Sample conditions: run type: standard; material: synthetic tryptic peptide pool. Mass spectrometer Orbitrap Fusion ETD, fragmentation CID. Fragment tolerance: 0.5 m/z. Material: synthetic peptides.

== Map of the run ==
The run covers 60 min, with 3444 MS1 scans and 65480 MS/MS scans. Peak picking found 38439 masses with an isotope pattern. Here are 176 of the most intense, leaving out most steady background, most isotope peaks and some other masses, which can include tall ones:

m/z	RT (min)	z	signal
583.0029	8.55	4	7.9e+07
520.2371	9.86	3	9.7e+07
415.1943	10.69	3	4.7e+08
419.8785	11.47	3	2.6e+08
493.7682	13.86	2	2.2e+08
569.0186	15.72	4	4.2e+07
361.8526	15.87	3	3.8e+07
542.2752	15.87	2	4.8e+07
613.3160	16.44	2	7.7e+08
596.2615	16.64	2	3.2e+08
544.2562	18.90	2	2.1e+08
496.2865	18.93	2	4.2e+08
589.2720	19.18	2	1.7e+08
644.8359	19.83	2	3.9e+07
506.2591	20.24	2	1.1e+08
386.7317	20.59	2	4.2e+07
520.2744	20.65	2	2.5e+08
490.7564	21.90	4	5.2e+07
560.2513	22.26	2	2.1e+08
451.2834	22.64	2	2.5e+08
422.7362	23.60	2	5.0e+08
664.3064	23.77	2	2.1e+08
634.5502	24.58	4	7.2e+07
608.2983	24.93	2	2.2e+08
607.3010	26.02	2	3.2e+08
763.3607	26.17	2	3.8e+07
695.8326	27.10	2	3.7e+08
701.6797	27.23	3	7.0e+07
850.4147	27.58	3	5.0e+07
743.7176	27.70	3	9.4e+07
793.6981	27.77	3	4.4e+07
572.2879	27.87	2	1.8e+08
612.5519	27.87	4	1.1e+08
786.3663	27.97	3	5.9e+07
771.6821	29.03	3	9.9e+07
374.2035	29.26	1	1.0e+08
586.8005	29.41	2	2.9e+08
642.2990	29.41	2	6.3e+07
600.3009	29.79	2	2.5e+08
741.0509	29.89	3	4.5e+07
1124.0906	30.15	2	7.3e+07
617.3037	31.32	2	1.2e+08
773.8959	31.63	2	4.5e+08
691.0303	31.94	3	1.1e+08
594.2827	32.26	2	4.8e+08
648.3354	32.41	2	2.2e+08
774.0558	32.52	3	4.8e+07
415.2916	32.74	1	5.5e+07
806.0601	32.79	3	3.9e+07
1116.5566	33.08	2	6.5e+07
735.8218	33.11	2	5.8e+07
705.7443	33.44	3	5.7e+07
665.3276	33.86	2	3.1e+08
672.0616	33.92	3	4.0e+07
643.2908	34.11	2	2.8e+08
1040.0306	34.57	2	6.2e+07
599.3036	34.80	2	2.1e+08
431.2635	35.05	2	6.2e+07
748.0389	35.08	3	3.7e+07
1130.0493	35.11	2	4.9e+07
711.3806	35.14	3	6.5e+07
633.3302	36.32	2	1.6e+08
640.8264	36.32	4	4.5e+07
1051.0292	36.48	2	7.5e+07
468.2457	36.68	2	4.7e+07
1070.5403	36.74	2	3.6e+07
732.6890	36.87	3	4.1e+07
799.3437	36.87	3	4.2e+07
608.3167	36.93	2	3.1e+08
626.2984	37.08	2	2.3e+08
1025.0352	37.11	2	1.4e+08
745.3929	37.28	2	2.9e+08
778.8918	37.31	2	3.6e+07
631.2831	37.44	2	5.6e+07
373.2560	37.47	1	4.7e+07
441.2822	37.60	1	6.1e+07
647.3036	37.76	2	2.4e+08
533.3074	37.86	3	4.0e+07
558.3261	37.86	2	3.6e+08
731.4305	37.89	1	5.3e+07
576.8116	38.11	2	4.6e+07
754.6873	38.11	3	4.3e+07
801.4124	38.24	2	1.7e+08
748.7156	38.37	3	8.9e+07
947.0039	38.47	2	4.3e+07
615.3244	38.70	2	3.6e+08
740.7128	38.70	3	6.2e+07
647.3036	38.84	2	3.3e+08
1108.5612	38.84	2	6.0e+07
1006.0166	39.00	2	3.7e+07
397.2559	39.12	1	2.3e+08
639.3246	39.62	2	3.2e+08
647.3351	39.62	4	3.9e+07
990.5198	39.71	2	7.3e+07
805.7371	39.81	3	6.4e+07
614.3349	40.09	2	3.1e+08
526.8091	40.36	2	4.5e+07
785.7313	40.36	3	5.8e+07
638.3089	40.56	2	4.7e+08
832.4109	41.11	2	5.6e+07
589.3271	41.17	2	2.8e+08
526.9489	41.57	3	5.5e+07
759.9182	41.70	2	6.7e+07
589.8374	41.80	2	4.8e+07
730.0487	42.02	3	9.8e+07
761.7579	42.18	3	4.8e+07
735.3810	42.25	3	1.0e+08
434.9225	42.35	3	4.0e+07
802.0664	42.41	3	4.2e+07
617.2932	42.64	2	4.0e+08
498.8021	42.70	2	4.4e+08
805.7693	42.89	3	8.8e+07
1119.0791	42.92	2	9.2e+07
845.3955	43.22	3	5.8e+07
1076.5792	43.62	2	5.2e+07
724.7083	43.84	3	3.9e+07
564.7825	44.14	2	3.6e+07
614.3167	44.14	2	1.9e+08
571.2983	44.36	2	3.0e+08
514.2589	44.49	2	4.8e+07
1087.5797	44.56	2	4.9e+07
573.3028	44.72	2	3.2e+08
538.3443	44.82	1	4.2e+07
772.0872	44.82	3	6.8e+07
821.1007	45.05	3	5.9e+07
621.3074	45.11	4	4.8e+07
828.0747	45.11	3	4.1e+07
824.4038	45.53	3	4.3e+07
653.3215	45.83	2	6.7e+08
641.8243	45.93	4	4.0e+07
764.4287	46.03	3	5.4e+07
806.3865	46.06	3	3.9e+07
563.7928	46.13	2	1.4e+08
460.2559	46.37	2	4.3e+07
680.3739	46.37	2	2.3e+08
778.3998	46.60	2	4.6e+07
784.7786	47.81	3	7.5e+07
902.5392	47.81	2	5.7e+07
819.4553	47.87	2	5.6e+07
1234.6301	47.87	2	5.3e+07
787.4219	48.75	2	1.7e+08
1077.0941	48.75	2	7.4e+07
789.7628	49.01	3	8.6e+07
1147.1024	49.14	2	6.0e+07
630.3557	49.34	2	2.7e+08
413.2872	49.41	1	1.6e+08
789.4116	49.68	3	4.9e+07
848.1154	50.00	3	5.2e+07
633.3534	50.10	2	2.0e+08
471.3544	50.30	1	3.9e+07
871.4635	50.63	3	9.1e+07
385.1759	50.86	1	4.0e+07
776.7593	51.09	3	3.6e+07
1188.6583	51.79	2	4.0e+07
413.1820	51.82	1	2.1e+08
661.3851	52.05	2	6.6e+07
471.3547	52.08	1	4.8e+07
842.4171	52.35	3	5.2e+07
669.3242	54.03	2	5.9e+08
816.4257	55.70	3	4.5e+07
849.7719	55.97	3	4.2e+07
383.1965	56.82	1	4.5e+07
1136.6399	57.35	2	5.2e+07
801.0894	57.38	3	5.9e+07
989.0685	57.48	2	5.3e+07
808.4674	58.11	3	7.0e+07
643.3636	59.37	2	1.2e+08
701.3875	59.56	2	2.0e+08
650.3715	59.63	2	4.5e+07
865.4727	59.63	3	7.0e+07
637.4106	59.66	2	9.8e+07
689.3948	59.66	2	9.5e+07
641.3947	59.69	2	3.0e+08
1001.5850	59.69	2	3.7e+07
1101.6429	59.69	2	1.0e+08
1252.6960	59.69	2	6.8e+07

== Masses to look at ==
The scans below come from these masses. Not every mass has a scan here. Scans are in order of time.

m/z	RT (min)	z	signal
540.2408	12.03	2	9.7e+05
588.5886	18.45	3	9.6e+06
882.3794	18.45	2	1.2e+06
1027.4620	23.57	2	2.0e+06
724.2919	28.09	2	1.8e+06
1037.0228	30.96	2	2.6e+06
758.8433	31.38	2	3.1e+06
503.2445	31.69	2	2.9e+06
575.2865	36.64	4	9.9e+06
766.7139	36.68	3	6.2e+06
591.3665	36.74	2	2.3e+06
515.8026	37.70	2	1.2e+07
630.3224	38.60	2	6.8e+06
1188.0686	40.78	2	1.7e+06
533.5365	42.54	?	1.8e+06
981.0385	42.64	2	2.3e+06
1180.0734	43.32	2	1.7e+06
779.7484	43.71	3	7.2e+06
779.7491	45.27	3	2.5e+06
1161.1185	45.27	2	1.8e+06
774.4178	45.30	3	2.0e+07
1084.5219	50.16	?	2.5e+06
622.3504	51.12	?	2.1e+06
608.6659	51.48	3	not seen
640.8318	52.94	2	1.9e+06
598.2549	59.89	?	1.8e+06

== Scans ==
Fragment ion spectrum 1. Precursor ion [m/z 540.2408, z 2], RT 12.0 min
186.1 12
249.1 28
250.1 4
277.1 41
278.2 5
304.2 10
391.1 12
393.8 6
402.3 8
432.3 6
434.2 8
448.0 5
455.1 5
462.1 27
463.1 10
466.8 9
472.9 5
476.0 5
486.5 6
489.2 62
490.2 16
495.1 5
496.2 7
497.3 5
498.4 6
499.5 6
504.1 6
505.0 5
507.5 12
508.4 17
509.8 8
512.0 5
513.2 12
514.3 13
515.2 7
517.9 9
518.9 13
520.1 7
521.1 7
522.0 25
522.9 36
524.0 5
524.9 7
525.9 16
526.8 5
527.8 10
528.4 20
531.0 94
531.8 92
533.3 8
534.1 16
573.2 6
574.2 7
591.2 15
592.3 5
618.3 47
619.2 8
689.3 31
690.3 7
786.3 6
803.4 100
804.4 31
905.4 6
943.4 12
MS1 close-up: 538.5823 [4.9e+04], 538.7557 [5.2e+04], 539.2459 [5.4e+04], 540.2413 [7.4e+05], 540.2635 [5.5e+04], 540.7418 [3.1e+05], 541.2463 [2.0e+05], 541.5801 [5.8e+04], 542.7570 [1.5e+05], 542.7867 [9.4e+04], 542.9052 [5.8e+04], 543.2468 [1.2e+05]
Best hit: FENAEGQER (very strong, 99%)
Ion assignments:
249.1 a2
277.1 b2
304.2 y2
391.1 b3
402.3 y7(2+)
432.3 y3
434.2 a4
462.1 b4
463.1 b4 iso1
466.8 y8(2+)
489.2 y4
490.2 y4 iso1
531.0 precursor-H2O(2+)
573.2 b5-H2O
574.2 b5-NH3
591.2 b5
592.3 b5 iso1
618.3 y5
619.2 y5 iso1
689.3 y6
690.3 y6 iso1
786.3 y7-NH3
803.4 y7
804.4 y7 iso1
905.4 b8

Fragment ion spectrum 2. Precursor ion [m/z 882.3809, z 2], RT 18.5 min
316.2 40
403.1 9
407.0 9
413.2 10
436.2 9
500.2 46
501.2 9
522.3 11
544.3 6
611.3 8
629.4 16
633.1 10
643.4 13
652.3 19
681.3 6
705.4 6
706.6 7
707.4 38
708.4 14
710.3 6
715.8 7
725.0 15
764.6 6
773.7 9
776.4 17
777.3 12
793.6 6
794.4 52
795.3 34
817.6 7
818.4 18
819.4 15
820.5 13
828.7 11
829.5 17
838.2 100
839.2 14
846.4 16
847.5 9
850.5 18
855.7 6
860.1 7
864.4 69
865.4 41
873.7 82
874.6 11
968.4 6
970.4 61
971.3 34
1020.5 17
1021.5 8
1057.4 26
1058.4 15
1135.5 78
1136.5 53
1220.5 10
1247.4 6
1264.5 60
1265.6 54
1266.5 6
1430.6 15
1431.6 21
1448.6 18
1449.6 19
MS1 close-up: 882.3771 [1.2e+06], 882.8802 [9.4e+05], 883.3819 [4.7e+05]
Best hit: YSRHYSPEDEPSPEA (very strong, 99%)
Ion assignments:
316.2 y3
403.1 y4
500.2 y5
501.2 y5 iso1
544.3 b4
611.3 y6-H2O
629.4 y6
681.3 b11(2+)
707.4 b5
708.4 b5 iso1
715.8 b12-H2O(2+)
725.0 b12(2+)
776.4 b6-H2O
794.4 b6
795.3 b6 iso1
873.7 precursor-H2O(2+)
970.4 y9
971.3 y9 iso1
1020.5 b8
1021.5 b8 iso1
1057.4 y10
1058.4 y10 iso1
1135.5 b9
1136.5 b9 iso1
1220.5 y11
1247.4 b10-NH3
1264.5 b10
1265.6 b10 iso1
1430.6 b12-H2O
1431.6 b12-NH3
1448.6 b12
1449.6 b12 iso1

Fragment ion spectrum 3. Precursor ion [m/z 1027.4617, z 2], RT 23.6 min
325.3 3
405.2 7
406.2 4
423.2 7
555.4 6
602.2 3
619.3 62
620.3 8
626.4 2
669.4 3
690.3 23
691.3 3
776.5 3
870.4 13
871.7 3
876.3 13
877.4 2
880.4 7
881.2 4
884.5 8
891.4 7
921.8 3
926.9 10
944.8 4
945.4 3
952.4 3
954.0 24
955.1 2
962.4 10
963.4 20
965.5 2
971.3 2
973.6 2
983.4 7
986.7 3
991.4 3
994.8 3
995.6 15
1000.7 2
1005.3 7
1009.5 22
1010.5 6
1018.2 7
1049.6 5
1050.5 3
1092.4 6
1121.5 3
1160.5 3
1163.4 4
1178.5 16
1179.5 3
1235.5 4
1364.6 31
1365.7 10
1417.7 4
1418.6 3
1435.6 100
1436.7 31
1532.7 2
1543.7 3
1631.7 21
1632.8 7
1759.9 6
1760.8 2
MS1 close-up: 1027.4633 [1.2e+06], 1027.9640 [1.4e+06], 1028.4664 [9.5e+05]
Best hit: SNLPVHQDASEGEAPVQM[Oxidation]E (very strong, 99%)
Ion assignments:
405.2 y3-H2O
423.2 y3
602.2 y5-NH3
619.3 y5
690.3 y6
691.3 y6 iso1
776.5 b7
870.4 y16(2+)
876.3 y8
877.4 y8 iso1
891.4 b8
926.9 y17(2+)
945.4 b9-NH3
954.0 b18(2+)
962.4 b9
1005.3 y9
1049.6 b10
1050.5 b10 iso1
1092.4 y10
1160.5 b11-H2O
1163.4 y11
1178.5 b11
1179.5 b11 iso1
1235.5 b12
1364.6 b13
1365.7 b13 iso1
1417.7 b14-H2O
1435.6 b14
1436.7 b14 iso1
1532.7 b15
1543.7 y14
1631.7 b16
1632.8 b16 iso1
1759.9 b17
1760.8 b17 iso1

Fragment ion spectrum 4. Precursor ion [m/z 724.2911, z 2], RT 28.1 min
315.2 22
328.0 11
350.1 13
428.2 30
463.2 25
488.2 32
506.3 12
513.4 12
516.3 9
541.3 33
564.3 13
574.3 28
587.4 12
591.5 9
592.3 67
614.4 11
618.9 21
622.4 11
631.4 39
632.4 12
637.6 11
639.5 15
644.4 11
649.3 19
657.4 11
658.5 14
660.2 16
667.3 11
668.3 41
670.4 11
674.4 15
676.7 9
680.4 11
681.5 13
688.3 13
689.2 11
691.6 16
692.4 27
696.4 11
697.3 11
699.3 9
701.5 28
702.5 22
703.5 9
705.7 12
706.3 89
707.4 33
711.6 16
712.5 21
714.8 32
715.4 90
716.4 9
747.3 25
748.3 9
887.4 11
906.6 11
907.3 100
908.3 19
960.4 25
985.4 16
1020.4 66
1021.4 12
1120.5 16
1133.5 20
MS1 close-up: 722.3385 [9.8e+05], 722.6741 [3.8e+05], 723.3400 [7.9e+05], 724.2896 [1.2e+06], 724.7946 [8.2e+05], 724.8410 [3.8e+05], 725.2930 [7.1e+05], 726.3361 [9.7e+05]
Best hit: GEQIIC[Carbamidomethyl]C[Carbamidomethyl]VC[Carbamidomethyl]GDH (very strong, 99%)
Ion assignments:
315.2 b3
328.0 y3
428.2 b4
488.2 y4
513.4 a5
541.3 b5
587.4 y5
631.4 y10(2+)
715.4 precursor-H2O(2+)
747.3 y6
748.3 y6 iso1
907.3 y7
908.3 y7 iso1
960.4 b8
1020.4 y8
1021.4 y8 iso1
1120.5 b9
1133.5 y9

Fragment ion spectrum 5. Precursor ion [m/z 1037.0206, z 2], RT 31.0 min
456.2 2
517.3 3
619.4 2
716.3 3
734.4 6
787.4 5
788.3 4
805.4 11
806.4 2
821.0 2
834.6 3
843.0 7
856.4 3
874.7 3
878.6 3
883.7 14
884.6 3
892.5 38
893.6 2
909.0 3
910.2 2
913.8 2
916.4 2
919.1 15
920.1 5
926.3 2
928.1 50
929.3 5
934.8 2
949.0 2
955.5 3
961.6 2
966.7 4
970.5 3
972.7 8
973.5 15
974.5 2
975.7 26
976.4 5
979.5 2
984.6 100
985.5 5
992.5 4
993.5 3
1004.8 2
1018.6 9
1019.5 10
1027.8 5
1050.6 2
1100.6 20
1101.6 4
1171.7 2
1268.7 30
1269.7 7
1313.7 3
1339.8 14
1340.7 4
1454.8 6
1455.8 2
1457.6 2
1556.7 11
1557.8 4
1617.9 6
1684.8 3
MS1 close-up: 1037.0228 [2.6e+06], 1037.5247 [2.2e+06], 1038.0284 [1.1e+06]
Best hit: GAQQAYDAPAPSRGSVQVALS (very strong, 99%)
Ion assignments:
456.2 b5
517.3 y5
619.4 b6
716.3 b7-H2O
734.4 b7
787.4 b8-H2O
805.4 b8
806.4 b8 iso1
883.7 b18-H2O(2+)
892.5 b18(2+)
909.0 y18(2+)
916.4 y9
919.1 b19-H2O(2+)
928.1 b19(2+)
955.5 b10-H2O
973.5 b10
974.5 b10 iso1
975.7 b20-H2O(2+)
984.6 b20(2+)
1100.6 y11
1101.6 y11 iso1
1171.7 y12
1268.7 y13
1269.7 y13 iso1
1313.7 b13
1339.8 y14
1340.7 y14 iso1
1454.8 y15
1455.8 y15 iso1
1457.6 b15
1556.7 b16
1557.8 b16 iso1
1617.9 y16
1684.8 b17

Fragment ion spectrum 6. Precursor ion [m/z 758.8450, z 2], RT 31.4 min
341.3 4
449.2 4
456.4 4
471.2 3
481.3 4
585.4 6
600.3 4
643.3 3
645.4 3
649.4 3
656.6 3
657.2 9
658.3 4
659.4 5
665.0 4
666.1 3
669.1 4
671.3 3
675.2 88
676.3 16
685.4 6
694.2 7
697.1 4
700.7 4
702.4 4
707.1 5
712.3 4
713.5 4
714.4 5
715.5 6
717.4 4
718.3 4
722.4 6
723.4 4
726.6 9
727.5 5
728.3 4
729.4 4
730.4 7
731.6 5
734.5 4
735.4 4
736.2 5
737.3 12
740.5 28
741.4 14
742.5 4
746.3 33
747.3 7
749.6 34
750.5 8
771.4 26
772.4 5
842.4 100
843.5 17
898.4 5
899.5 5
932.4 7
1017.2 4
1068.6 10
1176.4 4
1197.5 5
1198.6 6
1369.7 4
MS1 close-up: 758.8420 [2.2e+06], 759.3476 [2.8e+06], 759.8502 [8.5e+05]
Best hit: KVIDEWAPEEDGE (very strong, 99%)
Ion assignments:
341.3 b3
449.2 y4
456.4 b4
585.4 b5
657.2 y6-H2O
658.3 y6-H2O iso1
675.2 y6
676.3 y6 iso1
746.3 y7
747.3 y7 iso1
749.6 precursor-H2O(2+)
771.4 b6
772.4 b6 iso1
842.4 b7
843.5 b7 iso1
932.4 y8
1068.6 b9
1176.4 y10
1197.5 b10
1369.7 b12

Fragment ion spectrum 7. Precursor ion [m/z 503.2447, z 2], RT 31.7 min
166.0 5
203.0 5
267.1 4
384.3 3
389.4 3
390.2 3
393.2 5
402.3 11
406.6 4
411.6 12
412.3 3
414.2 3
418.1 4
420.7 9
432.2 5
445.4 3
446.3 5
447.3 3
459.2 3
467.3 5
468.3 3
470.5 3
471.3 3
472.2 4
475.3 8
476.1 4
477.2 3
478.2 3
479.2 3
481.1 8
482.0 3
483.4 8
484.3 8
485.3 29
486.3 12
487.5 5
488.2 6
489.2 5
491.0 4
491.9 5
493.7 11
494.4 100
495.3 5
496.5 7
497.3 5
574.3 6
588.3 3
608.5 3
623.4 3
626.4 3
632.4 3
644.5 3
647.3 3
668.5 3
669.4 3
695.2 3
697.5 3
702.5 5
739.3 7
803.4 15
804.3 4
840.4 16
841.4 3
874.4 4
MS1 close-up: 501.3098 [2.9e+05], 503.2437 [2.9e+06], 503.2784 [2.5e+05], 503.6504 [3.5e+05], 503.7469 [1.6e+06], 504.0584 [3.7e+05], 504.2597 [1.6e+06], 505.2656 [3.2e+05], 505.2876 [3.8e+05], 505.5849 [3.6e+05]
Best hit: MATQGHLTF (very strong, 99%)
Ion assignments:
166.0 y1
203.0 b2
267.1 y2
402.3 y7(2+)
414.2 b4-H2O
420.7 b8(2+)
432.2 b4
471.3 b5-H2O
472.2 b5-NH3
494.4 precursor-H2O(2+)
574.3 y5
626.4 b6
739.3 b7
803.4 y7
804.3 y7 iso1
840.4 b8
841.4 b8 iso1
874.4 y8

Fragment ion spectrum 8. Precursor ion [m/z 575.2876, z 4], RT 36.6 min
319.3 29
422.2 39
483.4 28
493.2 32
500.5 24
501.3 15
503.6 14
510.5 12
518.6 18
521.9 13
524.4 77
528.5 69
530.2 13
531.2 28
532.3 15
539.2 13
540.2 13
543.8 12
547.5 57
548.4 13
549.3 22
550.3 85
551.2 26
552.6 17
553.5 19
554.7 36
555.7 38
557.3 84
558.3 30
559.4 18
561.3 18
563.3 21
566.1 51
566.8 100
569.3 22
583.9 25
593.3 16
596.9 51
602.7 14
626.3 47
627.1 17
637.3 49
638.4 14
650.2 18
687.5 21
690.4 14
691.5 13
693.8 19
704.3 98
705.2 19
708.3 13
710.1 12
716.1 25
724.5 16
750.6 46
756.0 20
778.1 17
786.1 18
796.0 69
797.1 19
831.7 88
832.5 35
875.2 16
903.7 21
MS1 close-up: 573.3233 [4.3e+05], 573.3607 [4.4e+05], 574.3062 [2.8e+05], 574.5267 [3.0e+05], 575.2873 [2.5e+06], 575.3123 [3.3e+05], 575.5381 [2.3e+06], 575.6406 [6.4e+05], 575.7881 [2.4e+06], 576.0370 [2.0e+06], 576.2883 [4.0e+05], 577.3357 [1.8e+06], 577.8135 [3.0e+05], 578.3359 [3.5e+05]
Best hit: AVYAVAHGLHQLLGC[Carbamidomethyl]ASGAC[Carbamidomethyl]SR (strong, 90%)
Ion assignments:
422.2 y3
493.2 y4
510.5 b10(2+)
550.3 y5
551.2 y5 iso1
637.3 y6
638.4 y6 iso1
687.5 b13(2+)
708.3 y7
716.1 b14(2+)
796.0 b15(2+)
831.7 b16(2+)
875.2 b17(2+)
903.7 b18(2+)

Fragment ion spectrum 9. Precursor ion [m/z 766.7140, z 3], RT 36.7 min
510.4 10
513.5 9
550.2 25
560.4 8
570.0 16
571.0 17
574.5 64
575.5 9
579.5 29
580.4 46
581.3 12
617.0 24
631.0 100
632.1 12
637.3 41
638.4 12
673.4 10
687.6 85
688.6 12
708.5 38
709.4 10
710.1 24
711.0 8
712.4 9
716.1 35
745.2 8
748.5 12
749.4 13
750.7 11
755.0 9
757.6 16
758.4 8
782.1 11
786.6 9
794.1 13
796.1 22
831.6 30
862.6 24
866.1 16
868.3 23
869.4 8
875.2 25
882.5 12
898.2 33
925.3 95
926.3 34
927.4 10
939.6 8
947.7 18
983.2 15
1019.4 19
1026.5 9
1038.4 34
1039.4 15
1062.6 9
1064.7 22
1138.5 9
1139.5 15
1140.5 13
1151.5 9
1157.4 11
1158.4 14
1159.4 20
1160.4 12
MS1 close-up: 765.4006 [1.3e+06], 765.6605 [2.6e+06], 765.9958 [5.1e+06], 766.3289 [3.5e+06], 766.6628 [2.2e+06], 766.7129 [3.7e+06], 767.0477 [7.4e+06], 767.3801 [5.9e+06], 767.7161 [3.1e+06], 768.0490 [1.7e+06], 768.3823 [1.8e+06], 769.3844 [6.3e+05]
The same neutral mass as scan 8, in a different charge state and at about the same time. The peaks in common include scan 8's b10(2+), b13(2+), b14(2+), b15(2+), b16(2+), b17(2+), y5 and y6.
Best hit: AVYAVAHGLHQLLGC[Carbamidomethyl]ASGAC[Carbamidomethyl]SR (very strong, 99%)
Ion assignments:
510.4 b10(2+)
550.2 y5
574.5 b11(2+)
631.0 b12(2+)
637.3 y6
638.4 y6 iso1
687.6 b13(2+)
712.4 b7
716.1 b14(2+)
794.1 y15(2+)
796.1 b15(2+)
831.6 b16(2+)
862.6 y16(2+)
868.3 y8
869.4 y8 iso1
875.2 b17(2+)
882.5 b9
898.2 y17(2+)
925.3 y9
926.3 y9 iso1
947.7 y18(2+)
983.2 y19(2+)
1019.4 b10 or b20(2+)
1038.4 y10
1039.4 y10 iso1
1062.6 b21(2+)
1064.7 y20(2+)
1151.5 y11

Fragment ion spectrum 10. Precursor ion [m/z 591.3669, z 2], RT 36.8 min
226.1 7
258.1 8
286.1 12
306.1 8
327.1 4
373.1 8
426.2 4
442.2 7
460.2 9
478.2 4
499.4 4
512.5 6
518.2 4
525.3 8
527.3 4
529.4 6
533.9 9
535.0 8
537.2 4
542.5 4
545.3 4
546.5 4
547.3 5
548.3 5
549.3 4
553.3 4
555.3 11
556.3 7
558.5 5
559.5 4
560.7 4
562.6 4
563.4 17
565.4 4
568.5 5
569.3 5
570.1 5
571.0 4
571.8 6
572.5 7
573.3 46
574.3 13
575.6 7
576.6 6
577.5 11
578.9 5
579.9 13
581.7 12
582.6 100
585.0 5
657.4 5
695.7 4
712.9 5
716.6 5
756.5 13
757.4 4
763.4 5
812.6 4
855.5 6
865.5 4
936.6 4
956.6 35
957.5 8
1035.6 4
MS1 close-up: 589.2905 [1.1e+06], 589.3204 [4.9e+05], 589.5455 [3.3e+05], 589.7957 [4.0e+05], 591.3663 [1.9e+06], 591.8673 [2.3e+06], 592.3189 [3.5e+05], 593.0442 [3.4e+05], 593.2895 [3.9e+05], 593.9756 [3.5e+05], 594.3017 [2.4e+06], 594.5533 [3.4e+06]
Best hit: PQTVVQVLAVK (very strong, 99%)
Ion assignments:
226.1 b2
327.1 b3
426.2 b4
525.3 b5
529.4 y5
533.9 y10-H2O(2+)
582.6 precursor-H2O(2+)
657.4 y6
756.5 y7
757.4 y7 iso1
855.5 y8
865.5 b8
936.6 b9
956.6 y9
957.5 y9 iso1
1035.6 b10

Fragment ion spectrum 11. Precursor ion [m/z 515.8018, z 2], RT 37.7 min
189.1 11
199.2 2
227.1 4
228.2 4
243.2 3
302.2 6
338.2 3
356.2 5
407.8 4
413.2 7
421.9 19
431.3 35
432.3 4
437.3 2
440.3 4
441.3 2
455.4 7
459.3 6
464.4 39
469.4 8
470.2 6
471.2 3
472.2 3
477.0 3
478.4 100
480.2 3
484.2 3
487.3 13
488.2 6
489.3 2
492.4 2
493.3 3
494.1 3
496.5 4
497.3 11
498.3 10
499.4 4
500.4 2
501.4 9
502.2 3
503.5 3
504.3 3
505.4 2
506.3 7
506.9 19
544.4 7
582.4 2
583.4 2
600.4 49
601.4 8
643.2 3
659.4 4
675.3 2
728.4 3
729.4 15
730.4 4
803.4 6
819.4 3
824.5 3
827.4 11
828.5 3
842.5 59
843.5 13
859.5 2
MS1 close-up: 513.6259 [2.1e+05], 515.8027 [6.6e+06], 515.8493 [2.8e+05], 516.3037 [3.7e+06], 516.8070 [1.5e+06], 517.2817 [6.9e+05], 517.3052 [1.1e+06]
Best hit: VKQMIEIIG (very strong, 99%)
Ion assignments:
189.1 y2
228.2 b2
302.2 y3
338.2 b3-H2O
356.2 b3
413.2 y4-H2O
421.9 b7(2+)
431.3 y4
432.3 y4 iso1
459.3 a4
478.4 b8(2+)
487.3 b4
506.9 precursor-H2O(2+)
544.4 y5
582.4 b5-H2O
583.4 b5-NH3
600.4 b5
601.4 b5 iso1
675.3 y6
729.4 b6
730.4 b6 iso1
803.4 y7
824.5 b7-H2O
842.5 b7
843.5 b7 iso1

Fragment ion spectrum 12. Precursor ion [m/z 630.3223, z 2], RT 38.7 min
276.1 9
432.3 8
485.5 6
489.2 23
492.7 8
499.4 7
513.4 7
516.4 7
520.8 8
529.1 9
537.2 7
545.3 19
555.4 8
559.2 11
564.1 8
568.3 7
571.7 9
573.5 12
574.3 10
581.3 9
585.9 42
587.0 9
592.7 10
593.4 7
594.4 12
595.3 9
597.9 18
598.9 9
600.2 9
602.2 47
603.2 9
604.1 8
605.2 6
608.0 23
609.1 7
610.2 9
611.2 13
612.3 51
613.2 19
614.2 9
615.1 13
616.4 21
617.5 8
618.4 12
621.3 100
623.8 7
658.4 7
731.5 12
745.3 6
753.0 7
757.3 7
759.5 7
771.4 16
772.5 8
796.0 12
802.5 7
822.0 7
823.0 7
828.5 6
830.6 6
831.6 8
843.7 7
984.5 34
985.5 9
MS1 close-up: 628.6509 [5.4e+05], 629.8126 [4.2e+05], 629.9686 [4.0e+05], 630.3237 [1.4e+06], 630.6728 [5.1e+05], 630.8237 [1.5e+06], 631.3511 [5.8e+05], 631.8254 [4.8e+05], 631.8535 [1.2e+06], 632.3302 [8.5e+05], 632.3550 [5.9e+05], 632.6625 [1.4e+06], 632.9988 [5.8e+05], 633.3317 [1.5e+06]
Best hit: AALSDAELGRWA (very strong, 99%)
Ion assignments:
276.1 y2
432.3 y3
489.2 y4
529.1 b6
585.9 b11(2+) or y11-H2O(2+)
602.2 y5
603.2 y5 iso1
621.3 precursor-H2O(2+)
658.4 b7
731.5 y6
771.4 b8
772.5 b8 iso1
802.5 y7
828.5 b9
984.5 b10
985.5 b10 iso1

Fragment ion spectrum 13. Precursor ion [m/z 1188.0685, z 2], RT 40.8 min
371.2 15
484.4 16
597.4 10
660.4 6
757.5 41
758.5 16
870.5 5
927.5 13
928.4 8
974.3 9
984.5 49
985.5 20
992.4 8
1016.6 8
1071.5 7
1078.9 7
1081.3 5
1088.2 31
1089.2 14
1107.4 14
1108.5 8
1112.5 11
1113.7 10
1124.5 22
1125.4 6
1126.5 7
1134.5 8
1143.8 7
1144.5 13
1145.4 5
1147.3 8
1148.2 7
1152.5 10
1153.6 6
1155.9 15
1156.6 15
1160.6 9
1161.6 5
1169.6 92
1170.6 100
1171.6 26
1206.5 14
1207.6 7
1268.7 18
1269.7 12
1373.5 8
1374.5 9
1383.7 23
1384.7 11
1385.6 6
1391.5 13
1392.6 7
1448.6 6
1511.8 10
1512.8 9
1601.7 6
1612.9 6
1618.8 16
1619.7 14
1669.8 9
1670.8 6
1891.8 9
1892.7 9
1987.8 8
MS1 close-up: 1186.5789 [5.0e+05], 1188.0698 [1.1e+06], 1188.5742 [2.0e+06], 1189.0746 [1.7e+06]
Best hit: TVQDDM[Oxidation]GTQDVGQGGIC[Carbamidomethyl]ILVPR (very strong, 99%)
Ion assignments:
371.2 y3
484.4 y4
597.4 y5
757.5 y6
758.5 y6 iso1
870.5 y7
927.5 y8
928.4 y8 iso1
974.3 b9-H2O
984.5 y9
985.5 y9 iso1
992.4 b9
1078.9 y20-H2O(2+)
1088.2 y20(2+)
1107.4 b10
1108.5 b10 iso1
1112.5 y10
1113.7 y10 iso1
1169.6 y11
1206.5 b11
1207.6 b11 iso1
1268.7 y12
1269.7 y12 iso1
1373.5 b13-H2O
1374.5 b13-NH3
1383.7 y13
1384.7 y13 iso1
1391.5 b13
1392.6 b13 iso1
1448.6 b14
1511.8 y14
1512.8 y14 iso1
1601.7 b16-NH3
1612.9 y15
1618.8 b16
1619.7 b16 iso1
1669.8 y16
1670.8 y16 iso1
1891.8 b18
1892.7 b18 iso1

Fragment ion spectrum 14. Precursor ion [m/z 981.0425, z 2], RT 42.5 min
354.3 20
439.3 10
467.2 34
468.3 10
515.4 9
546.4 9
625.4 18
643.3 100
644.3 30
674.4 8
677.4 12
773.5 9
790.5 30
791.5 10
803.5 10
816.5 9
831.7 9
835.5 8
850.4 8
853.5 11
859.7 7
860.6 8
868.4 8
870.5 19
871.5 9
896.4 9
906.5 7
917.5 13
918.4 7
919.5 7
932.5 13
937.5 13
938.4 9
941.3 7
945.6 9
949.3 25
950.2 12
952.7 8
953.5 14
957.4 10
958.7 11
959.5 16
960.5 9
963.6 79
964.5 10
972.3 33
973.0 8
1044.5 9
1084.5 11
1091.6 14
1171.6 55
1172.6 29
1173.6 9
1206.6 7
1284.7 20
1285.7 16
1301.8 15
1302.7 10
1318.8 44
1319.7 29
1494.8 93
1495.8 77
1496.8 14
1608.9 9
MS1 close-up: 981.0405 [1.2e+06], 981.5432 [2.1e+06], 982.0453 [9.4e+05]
Best hit: PQQLPIISVDNLPPASSGK (very strong, 99%)
Ion assignments:
354.3 b3
439.3 a4
467.2 b4
468.3 b4 iso1
546.4 y6 or b5-H2O
625.4 y7-H2O
643.3 y7
644.3 y7 iso1
677.4 b6
773.5 b7-NH3
790.5 b7
791.5 b7 iso1
853.5 y9-NH3
860.6 b8-NH3
868.4 y17(2+)
870.5 y9
871.5 y9 iso1
932.5 y18(2+)
958.7 b9-H2O
959.5 b9-NH3
960.5 b9-NH3 iso1
972.3 precursor-H2O(2+)
1084.5 y11
1091.6 b10
1171.6 y12
1172.6 y12 iso1
1284.7 y13
1285.7 y13 iso1
1301.8 b12-NH3
1302.7 b12-NH3 iso1
1318.8 b12
1319.7 b12 iso1
1494.8 y15
1495.8 y15 iso1

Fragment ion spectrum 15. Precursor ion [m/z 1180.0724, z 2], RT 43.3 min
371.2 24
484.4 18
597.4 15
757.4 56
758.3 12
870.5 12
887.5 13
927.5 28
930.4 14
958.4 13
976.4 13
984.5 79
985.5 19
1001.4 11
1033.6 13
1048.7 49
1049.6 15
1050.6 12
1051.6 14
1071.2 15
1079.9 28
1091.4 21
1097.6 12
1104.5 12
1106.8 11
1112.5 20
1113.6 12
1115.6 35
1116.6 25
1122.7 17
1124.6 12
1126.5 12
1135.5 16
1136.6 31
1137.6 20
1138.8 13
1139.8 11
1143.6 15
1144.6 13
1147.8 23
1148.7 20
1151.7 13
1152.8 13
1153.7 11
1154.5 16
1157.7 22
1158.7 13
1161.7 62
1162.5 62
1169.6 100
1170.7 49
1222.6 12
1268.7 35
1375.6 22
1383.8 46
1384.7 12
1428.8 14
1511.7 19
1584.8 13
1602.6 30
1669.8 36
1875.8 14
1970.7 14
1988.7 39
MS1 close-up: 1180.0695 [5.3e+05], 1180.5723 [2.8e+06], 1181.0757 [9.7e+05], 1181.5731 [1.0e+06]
Relative to scan 13, the neutral mass is about 15.99 Da lighter. Shared peaks include that scan's y8, y9, y10, y11, y12, y13, y14 and y16. Shifted by that mass: that scan's b9 to 976.4, b10 to 1091.4, b13 to 1375.6, b16 to 1602.6, b18 to 1875.8.
Best hit: TVQDDMGTQDVGQGGIC[Carbamidomethyl]ILVPR (very strong, 99%)
Ion assignments:
371.2 y3
484.4 y4
597.4 y5
757.4 y6
758.3 y6 iso1
870.5 y7
927.5 y8
958.4 b9-H2O or y18(2+)
976.4 b9
984.5 y9
985.5 y9 iso1
1071.2 y20-H2O(2+)
1079.9 y20(2+)
1091.4 b10
1112.5 y10
1113.6 y10 iso1
1169.6 y11
1170.7 y11 iso1
1268.7 y12
1375.6 b13
1383.8 y13
1384.7 y13 iso1
1511.7 y14
1584.8 b16-H2O
1602.6 b16
1669.8 y16
1875.8 b18

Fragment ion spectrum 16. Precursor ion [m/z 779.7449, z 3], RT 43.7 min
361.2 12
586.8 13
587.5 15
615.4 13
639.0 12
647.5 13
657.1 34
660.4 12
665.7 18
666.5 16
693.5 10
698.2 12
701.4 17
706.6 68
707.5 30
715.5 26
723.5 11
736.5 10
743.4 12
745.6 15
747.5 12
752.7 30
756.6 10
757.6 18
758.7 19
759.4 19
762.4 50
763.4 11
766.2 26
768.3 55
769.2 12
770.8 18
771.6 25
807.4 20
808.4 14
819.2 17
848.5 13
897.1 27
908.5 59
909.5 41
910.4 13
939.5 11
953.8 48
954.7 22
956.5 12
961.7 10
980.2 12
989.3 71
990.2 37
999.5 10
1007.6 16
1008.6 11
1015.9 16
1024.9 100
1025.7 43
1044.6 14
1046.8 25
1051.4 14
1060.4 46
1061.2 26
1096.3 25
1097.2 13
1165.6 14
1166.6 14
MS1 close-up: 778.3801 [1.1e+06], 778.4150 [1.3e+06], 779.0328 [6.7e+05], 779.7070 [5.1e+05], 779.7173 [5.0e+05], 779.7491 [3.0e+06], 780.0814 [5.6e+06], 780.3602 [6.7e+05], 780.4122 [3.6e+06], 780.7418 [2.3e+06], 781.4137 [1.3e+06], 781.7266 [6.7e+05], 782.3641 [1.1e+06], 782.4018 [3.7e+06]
Best hit: M[Oxidation]AAAALRFPVQGTVTFEDVAVK (very strong, 99%)
Ion assignments:
361.2 b4
586.8 b11(2+)
615.4 b12(2+)
647.5 y12(2+)
657.1 b13-H2O(2+)
660.4 y6
701.4 b7
715.5 b14(2+)
745.6 y14(2+)
766.2 b15(2+)
807.4 y7
808.4 y7 iso1
819.2 y15(2+)
848.5 b8
897.1 y16(2+)
908.5 y8
909.5 y8 iso1
953.8 y17(2+)
961.7 b18(2+)
989.3 y18(2+)
1007.6 y9
1008.6 y9 iso1
1024.9 y19(2+)
1044.6 b10
1046.8 b20(2+)
1060.4 y20(2+)
1096.3 b21(2+)
1165.6 y11

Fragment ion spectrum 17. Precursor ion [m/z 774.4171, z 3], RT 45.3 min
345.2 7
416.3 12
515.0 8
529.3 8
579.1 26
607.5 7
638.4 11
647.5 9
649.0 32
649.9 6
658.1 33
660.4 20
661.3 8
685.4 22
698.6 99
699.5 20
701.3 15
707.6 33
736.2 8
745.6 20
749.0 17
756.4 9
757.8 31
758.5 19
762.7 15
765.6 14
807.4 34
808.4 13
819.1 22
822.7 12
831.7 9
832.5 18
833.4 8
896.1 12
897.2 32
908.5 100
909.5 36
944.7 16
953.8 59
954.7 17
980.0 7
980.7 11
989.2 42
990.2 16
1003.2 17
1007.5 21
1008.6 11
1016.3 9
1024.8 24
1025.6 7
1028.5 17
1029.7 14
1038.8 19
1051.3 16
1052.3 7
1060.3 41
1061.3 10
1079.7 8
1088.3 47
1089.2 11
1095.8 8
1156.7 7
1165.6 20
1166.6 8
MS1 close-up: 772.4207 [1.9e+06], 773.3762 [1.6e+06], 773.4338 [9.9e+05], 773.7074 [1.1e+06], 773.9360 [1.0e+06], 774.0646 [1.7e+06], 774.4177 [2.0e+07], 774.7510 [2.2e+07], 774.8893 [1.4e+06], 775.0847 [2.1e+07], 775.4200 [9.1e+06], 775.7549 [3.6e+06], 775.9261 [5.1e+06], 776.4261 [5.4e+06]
Against scan 16, this peptide measures about 15.98 Da lighter. Shared peaks include that scan's y11, y12(2+), y14(2+), y15(2+), y16(2+), y18(2+), y19(2+) and y20(2+). Shifted by that mass, divided by the ion's charge: scan 16's b4 to 345.2, b7 to 685.4, b8 to 832.5, b10 to 1028.5, b11(2+) to 579.1.
Best hit: MAAAALRFPVQGTVTFEDVAVK (very strong, 99%)
Ion assignments:
345.2 b4
416.3 y4
515.0 b10(2+)
529.3 b6
579.1 b11(2+)
607.5 b12(2+)
647.5 y12(2+)
649.0 b13-H2O(2+)
658.1 b13(2+)
660.4 y6
661.3 y6 iso1
685.4 b7
698.6 b14-H2O(2+)
707.6 b14(2+)
745.6 y14(2+)
749.0 b15-H2O(2+)
757.8 b15(2+)
807.4 y7
808.4 y7 iso1
819.1 y15(2+)
831.7 b16(2+)
832.5 b8
833.4 b8 iso1
896.1 b17(2+)
897.2 y16(2+)
908.5 y8
909.5 y8 iso1
944.7 b18-H2O(2+) or y17-H2O(2+)
953.8 y17(2+) or b18(2+)
980.0 y18-H2O(2+)
989.2 y18(2+)
1003.2 b19(2+)
1007.5 y9
1008.6 y9 iso1
1024.8 y19(2+)
1028.5 b10
1029.7 b10 iso1
1038.8 b20(2+)
1060.3 y20(2+)
1088.3 b21(2+)
1095.8 y21(2+)
1156.7 b11
1165.6 y11
1166.6 y11 iso1

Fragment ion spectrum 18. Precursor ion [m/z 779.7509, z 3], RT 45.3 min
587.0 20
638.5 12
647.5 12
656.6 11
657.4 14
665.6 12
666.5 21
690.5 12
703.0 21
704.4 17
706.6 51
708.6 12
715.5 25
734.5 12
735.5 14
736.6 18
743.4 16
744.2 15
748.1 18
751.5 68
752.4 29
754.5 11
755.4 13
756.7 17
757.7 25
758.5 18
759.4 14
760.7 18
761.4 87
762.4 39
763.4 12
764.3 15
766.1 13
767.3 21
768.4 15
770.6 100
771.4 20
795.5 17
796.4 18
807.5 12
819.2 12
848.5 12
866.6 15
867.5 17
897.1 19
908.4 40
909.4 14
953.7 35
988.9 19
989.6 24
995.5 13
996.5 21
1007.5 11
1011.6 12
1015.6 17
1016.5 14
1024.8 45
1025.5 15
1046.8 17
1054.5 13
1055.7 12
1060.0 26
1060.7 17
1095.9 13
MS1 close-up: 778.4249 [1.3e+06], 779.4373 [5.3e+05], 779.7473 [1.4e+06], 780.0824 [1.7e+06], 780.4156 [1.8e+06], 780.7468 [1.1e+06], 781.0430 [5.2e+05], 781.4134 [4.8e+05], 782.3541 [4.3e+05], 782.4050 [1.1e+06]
Same precursor as scan 16, but 2 min later. Recurring here: that scan's b20(2+), y7, y8, y9, y12(2+), y16(2+), y17(2+) and y19(2+).
Best hit: M[Oxidation]AAAALRFPVQGTVTFEDVAVK (very strong, 99%)
Ion assignments:
587.0 b11(2+)
647.5 y12(2+)
715.5 b14(2+)
766.1 b15(2+)
807.5 y7
848.5 b8
897.1 y16(2+)
908.4 y8
909.4 y8 iso1
953.7 y17(2+)
1007.5 y9
1024.8 y19(2+)
1046.8 b20(2+)
1095.9 y21(2+) or b21(2+)

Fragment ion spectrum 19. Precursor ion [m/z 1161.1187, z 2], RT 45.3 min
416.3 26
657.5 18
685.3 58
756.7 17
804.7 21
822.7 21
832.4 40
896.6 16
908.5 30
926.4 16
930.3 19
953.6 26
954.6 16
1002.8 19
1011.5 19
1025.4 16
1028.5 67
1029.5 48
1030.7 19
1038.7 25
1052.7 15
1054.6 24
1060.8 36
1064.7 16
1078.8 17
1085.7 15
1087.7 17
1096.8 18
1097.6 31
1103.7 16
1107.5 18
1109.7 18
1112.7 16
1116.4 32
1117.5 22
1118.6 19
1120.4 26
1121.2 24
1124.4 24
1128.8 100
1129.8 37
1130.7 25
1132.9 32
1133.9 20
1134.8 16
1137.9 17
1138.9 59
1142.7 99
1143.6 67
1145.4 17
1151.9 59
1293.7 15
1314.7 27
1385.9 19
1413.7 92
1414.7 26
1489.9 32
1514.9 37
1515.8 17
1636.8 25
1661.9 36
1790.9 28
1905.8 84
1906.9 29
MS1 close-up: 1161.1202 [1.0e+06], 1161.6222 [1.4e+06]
The same neutral mass as scan 17, at another charge and at about the same time. The peaks in common include scan 17's b7, b8, b10, b20(2+), y4 and y8.
Best hit: MAAAALRFPVQGTVTFEDVAVK (very strong, 99%)
Ion assignments:
416.3 y4
685.3 b7
832.4 b8
908.5 y8
953.6 y17(2+) or b18(2+)
1011.5 b10-NH3
1028.5 b10
1029.5 b10 iso1
1038.7 b20(2+)
1151.9 precursor-H2O(2+)
1293.7 y12
1314.7 b13
1413.7 b14
1414.7 b14 iso1
1489.9 y14
1514.9 b15
1515.8 b15 iso1
1636.8 y15
1661.9 b16
1790.9 b17
1905.8 b18 or y17

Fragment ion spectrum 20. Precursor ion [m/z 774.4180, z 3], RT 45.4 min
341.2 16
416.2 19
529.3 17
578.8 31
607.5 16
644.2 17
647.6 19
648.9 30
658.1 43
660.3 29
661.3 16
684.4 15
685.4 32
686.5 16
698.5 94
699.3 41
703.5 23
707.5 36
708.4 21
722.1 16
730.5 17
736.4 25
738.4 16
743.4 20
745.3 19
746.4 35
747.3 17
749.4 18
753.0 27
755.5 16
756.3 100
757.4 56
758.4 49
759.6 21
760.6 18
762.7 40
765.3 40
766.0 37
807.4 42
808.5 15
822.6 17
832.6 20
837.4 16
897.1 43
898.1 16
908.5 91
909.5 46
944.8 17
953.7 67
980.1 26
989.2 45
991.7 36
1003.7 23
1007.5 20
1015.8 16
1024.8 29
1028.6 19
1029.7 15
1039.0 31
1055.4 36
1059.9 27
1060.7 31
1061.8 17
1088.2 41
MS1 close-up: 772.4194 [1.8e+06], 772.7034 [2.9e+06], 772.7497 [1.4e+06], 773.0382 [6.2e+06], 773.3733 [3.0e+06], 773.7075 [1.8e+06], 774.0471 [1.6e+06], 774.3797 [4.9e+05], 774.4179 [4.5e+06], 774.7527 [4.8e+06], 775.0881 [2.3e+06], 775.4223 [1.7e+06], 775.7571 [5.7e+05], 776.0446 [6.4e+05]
The same precursor as scan 17 and at about the same time. The peaks in common include that scan's y6, y7, y8, y9, y12(2+), y16(2+), y18(2+) and y19(2+).
Best hit: MAAAALRFPVQGTVTFEDVAVK (very strong, 99%)
Ion assignments:
416.2 y4 or b5
529.3 b6
578.8 b11(2+)
607.5 b12(2+)
647.6 y12(2+)
658.1 b13(2+)
660.3 y6
661.3 y6 iso1
685.4 b7
686.5 b7 iso1
707.5 b14(2+)
807.4 y7
808.5 y7 iso1
822.6 b16-H2O(2+)
832.6 b8
897.1 y16(2+)
908.5 y8
909.5 y8 iso1
953.7 y17(2+) or b18(2+)
989.2 y18(2+)
1007.5 y9
1024.8 y19(2+)
1028.6 b10
1029.7 b10 iso1
1039.0 b20(2+)
1088.2 b21(2+)

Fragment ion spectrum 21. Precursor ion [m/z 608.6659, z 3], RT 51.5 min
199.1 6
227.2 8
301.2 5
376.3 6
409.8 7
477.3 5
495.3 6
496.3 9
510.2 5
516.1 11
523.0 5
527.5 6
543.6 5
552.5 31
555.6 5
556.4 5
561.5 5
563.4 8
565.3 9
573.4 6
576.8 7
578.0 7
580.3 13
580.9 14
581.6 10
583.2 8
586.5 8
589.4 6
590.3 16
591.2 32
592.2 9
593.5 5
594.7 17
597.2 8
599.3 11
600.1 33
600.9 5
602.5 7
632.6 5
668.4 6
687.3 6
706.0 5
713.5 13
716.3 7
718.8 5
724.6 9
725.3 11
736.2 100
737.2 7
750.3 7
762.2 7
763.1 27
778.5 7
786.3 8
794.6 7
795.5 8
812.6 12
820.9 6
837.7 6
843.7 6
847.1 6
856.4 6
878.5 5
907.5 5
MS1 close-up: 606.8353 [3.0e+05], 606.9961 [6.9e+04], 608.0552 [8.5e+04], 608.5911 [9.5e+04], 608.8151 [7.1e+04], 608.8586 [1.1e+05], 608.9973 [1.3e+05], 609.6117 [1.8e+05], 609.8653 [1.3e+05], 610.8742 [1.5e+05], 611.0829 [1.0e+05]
Best hit: HPMALHMVLPAHLPFL (very strong, 99%)
Ion assignments:
376.3 y3
516.1 b9(2+) or b14(3+)
565.3 b15(3+)
591.2 b11-H2O(2+)
600.1 b11(2+)
668.4 b12(2+)
687.3 b6
725.3 b13(2+)
794.6 y7
795.5 y14(2+)
847.1 b15(2+)
907.5 y8

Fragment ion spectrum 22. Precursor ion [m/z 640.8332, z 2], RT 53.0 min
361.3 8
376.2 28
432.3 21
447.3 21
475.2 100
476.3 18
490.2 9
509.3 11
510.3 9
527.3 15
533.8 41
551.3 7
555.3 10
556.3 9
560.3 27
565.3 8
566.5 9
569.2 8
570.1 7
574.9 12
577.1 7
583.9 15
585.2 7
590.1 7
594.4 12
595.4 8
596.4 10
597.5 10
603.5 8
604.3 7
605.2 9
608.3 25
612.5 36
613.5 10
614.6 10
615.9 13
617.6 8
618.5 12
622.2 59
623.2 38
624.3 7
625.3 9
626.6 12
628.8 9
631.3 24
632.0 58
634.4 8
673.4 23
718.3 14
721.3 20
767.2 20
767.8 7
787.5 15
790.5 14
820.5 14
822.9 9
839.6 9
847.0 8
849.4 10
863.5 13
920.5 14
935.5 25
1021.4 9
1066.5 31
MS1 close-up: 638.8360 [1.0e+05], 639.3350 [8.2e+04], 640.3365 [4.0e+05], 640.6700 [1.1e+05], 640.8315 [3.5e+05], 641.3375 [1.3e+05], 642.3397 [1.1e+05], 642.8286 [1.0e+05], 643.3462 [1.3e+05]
Best hit: DVMDFIQATIK (very strong, 99%)
Ion assignments:
361.3 y3
432.3 y4
533.8 y9(2+)
560.3 y5
590.1 b5-H2O
608.3 b5
632.0 precursor-H2O(2+)
673.4 y6
721.3 b6
820.5 y7
849.4 b7
920.5 b8
935.5 y8
1021.4 b9
1066.5 y9

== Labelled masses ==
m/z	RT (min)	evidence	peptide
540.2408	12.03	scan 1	FENAEGQER
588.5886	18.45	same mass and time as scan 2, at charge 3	YSRHYSPEDEPSPEA
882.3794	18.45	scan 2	YSRHYSPEDEPSPEA
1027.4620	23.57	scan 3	SNLPVHQDASEGEAPVQM[Oxidation]E
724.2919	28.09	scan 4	GEQIIC[Carbamidomethyl]C[Carbamidomethyl]VC[Carbamidomethyl]GDH
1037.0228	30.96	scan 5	GAQQAYDAPAPSRGSVQVALS
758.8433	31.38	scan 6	KVIDEWAPEEDGE
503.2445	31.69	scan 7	MATQGHLTF
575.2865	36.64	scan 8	AVYAVAHGLHQLLGC[Carbamidomethyl]ASGAC[Carbamidomethyl]SR
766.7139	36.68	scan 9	AVYAVAHGLHQLLGC[Carbamidomethyl]ASGAC[Carbamidomethyl]SR
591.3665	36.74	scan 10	PQTVVQVLAVK
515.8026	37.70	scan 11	VKQMIEIIG
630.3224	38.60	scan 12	AALSDAELGRWA
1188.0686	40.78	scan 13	TVQDDM[Oxidation]GTQDVGQGGIC[Carbamidomethyl]ILVPR
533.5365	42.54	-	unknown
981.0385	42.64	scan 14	PQQLPIISVDNLPPASSGK
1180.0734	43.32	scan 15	TVQDDMGTQDVGQGGIC[Carbamidomethyl]ILVPR
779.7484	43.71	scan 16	M[Oxidation]AAAALRFPVQGTVTFEDVAVK
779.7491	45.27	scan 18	M[Oxidation]AAAALRFPVQGTVTFEDVAVK
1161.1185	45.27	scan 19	MAAAALRFPVQGTVTFEDVAVK
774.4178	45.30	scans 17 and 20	MAAAALRFPVQGTVTFEDVAVK
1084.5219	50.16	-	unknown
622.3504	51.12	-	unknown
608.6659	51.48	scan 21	HPMALHMVLPAHLPFL
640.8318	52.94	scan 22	DVMDFIQATIK
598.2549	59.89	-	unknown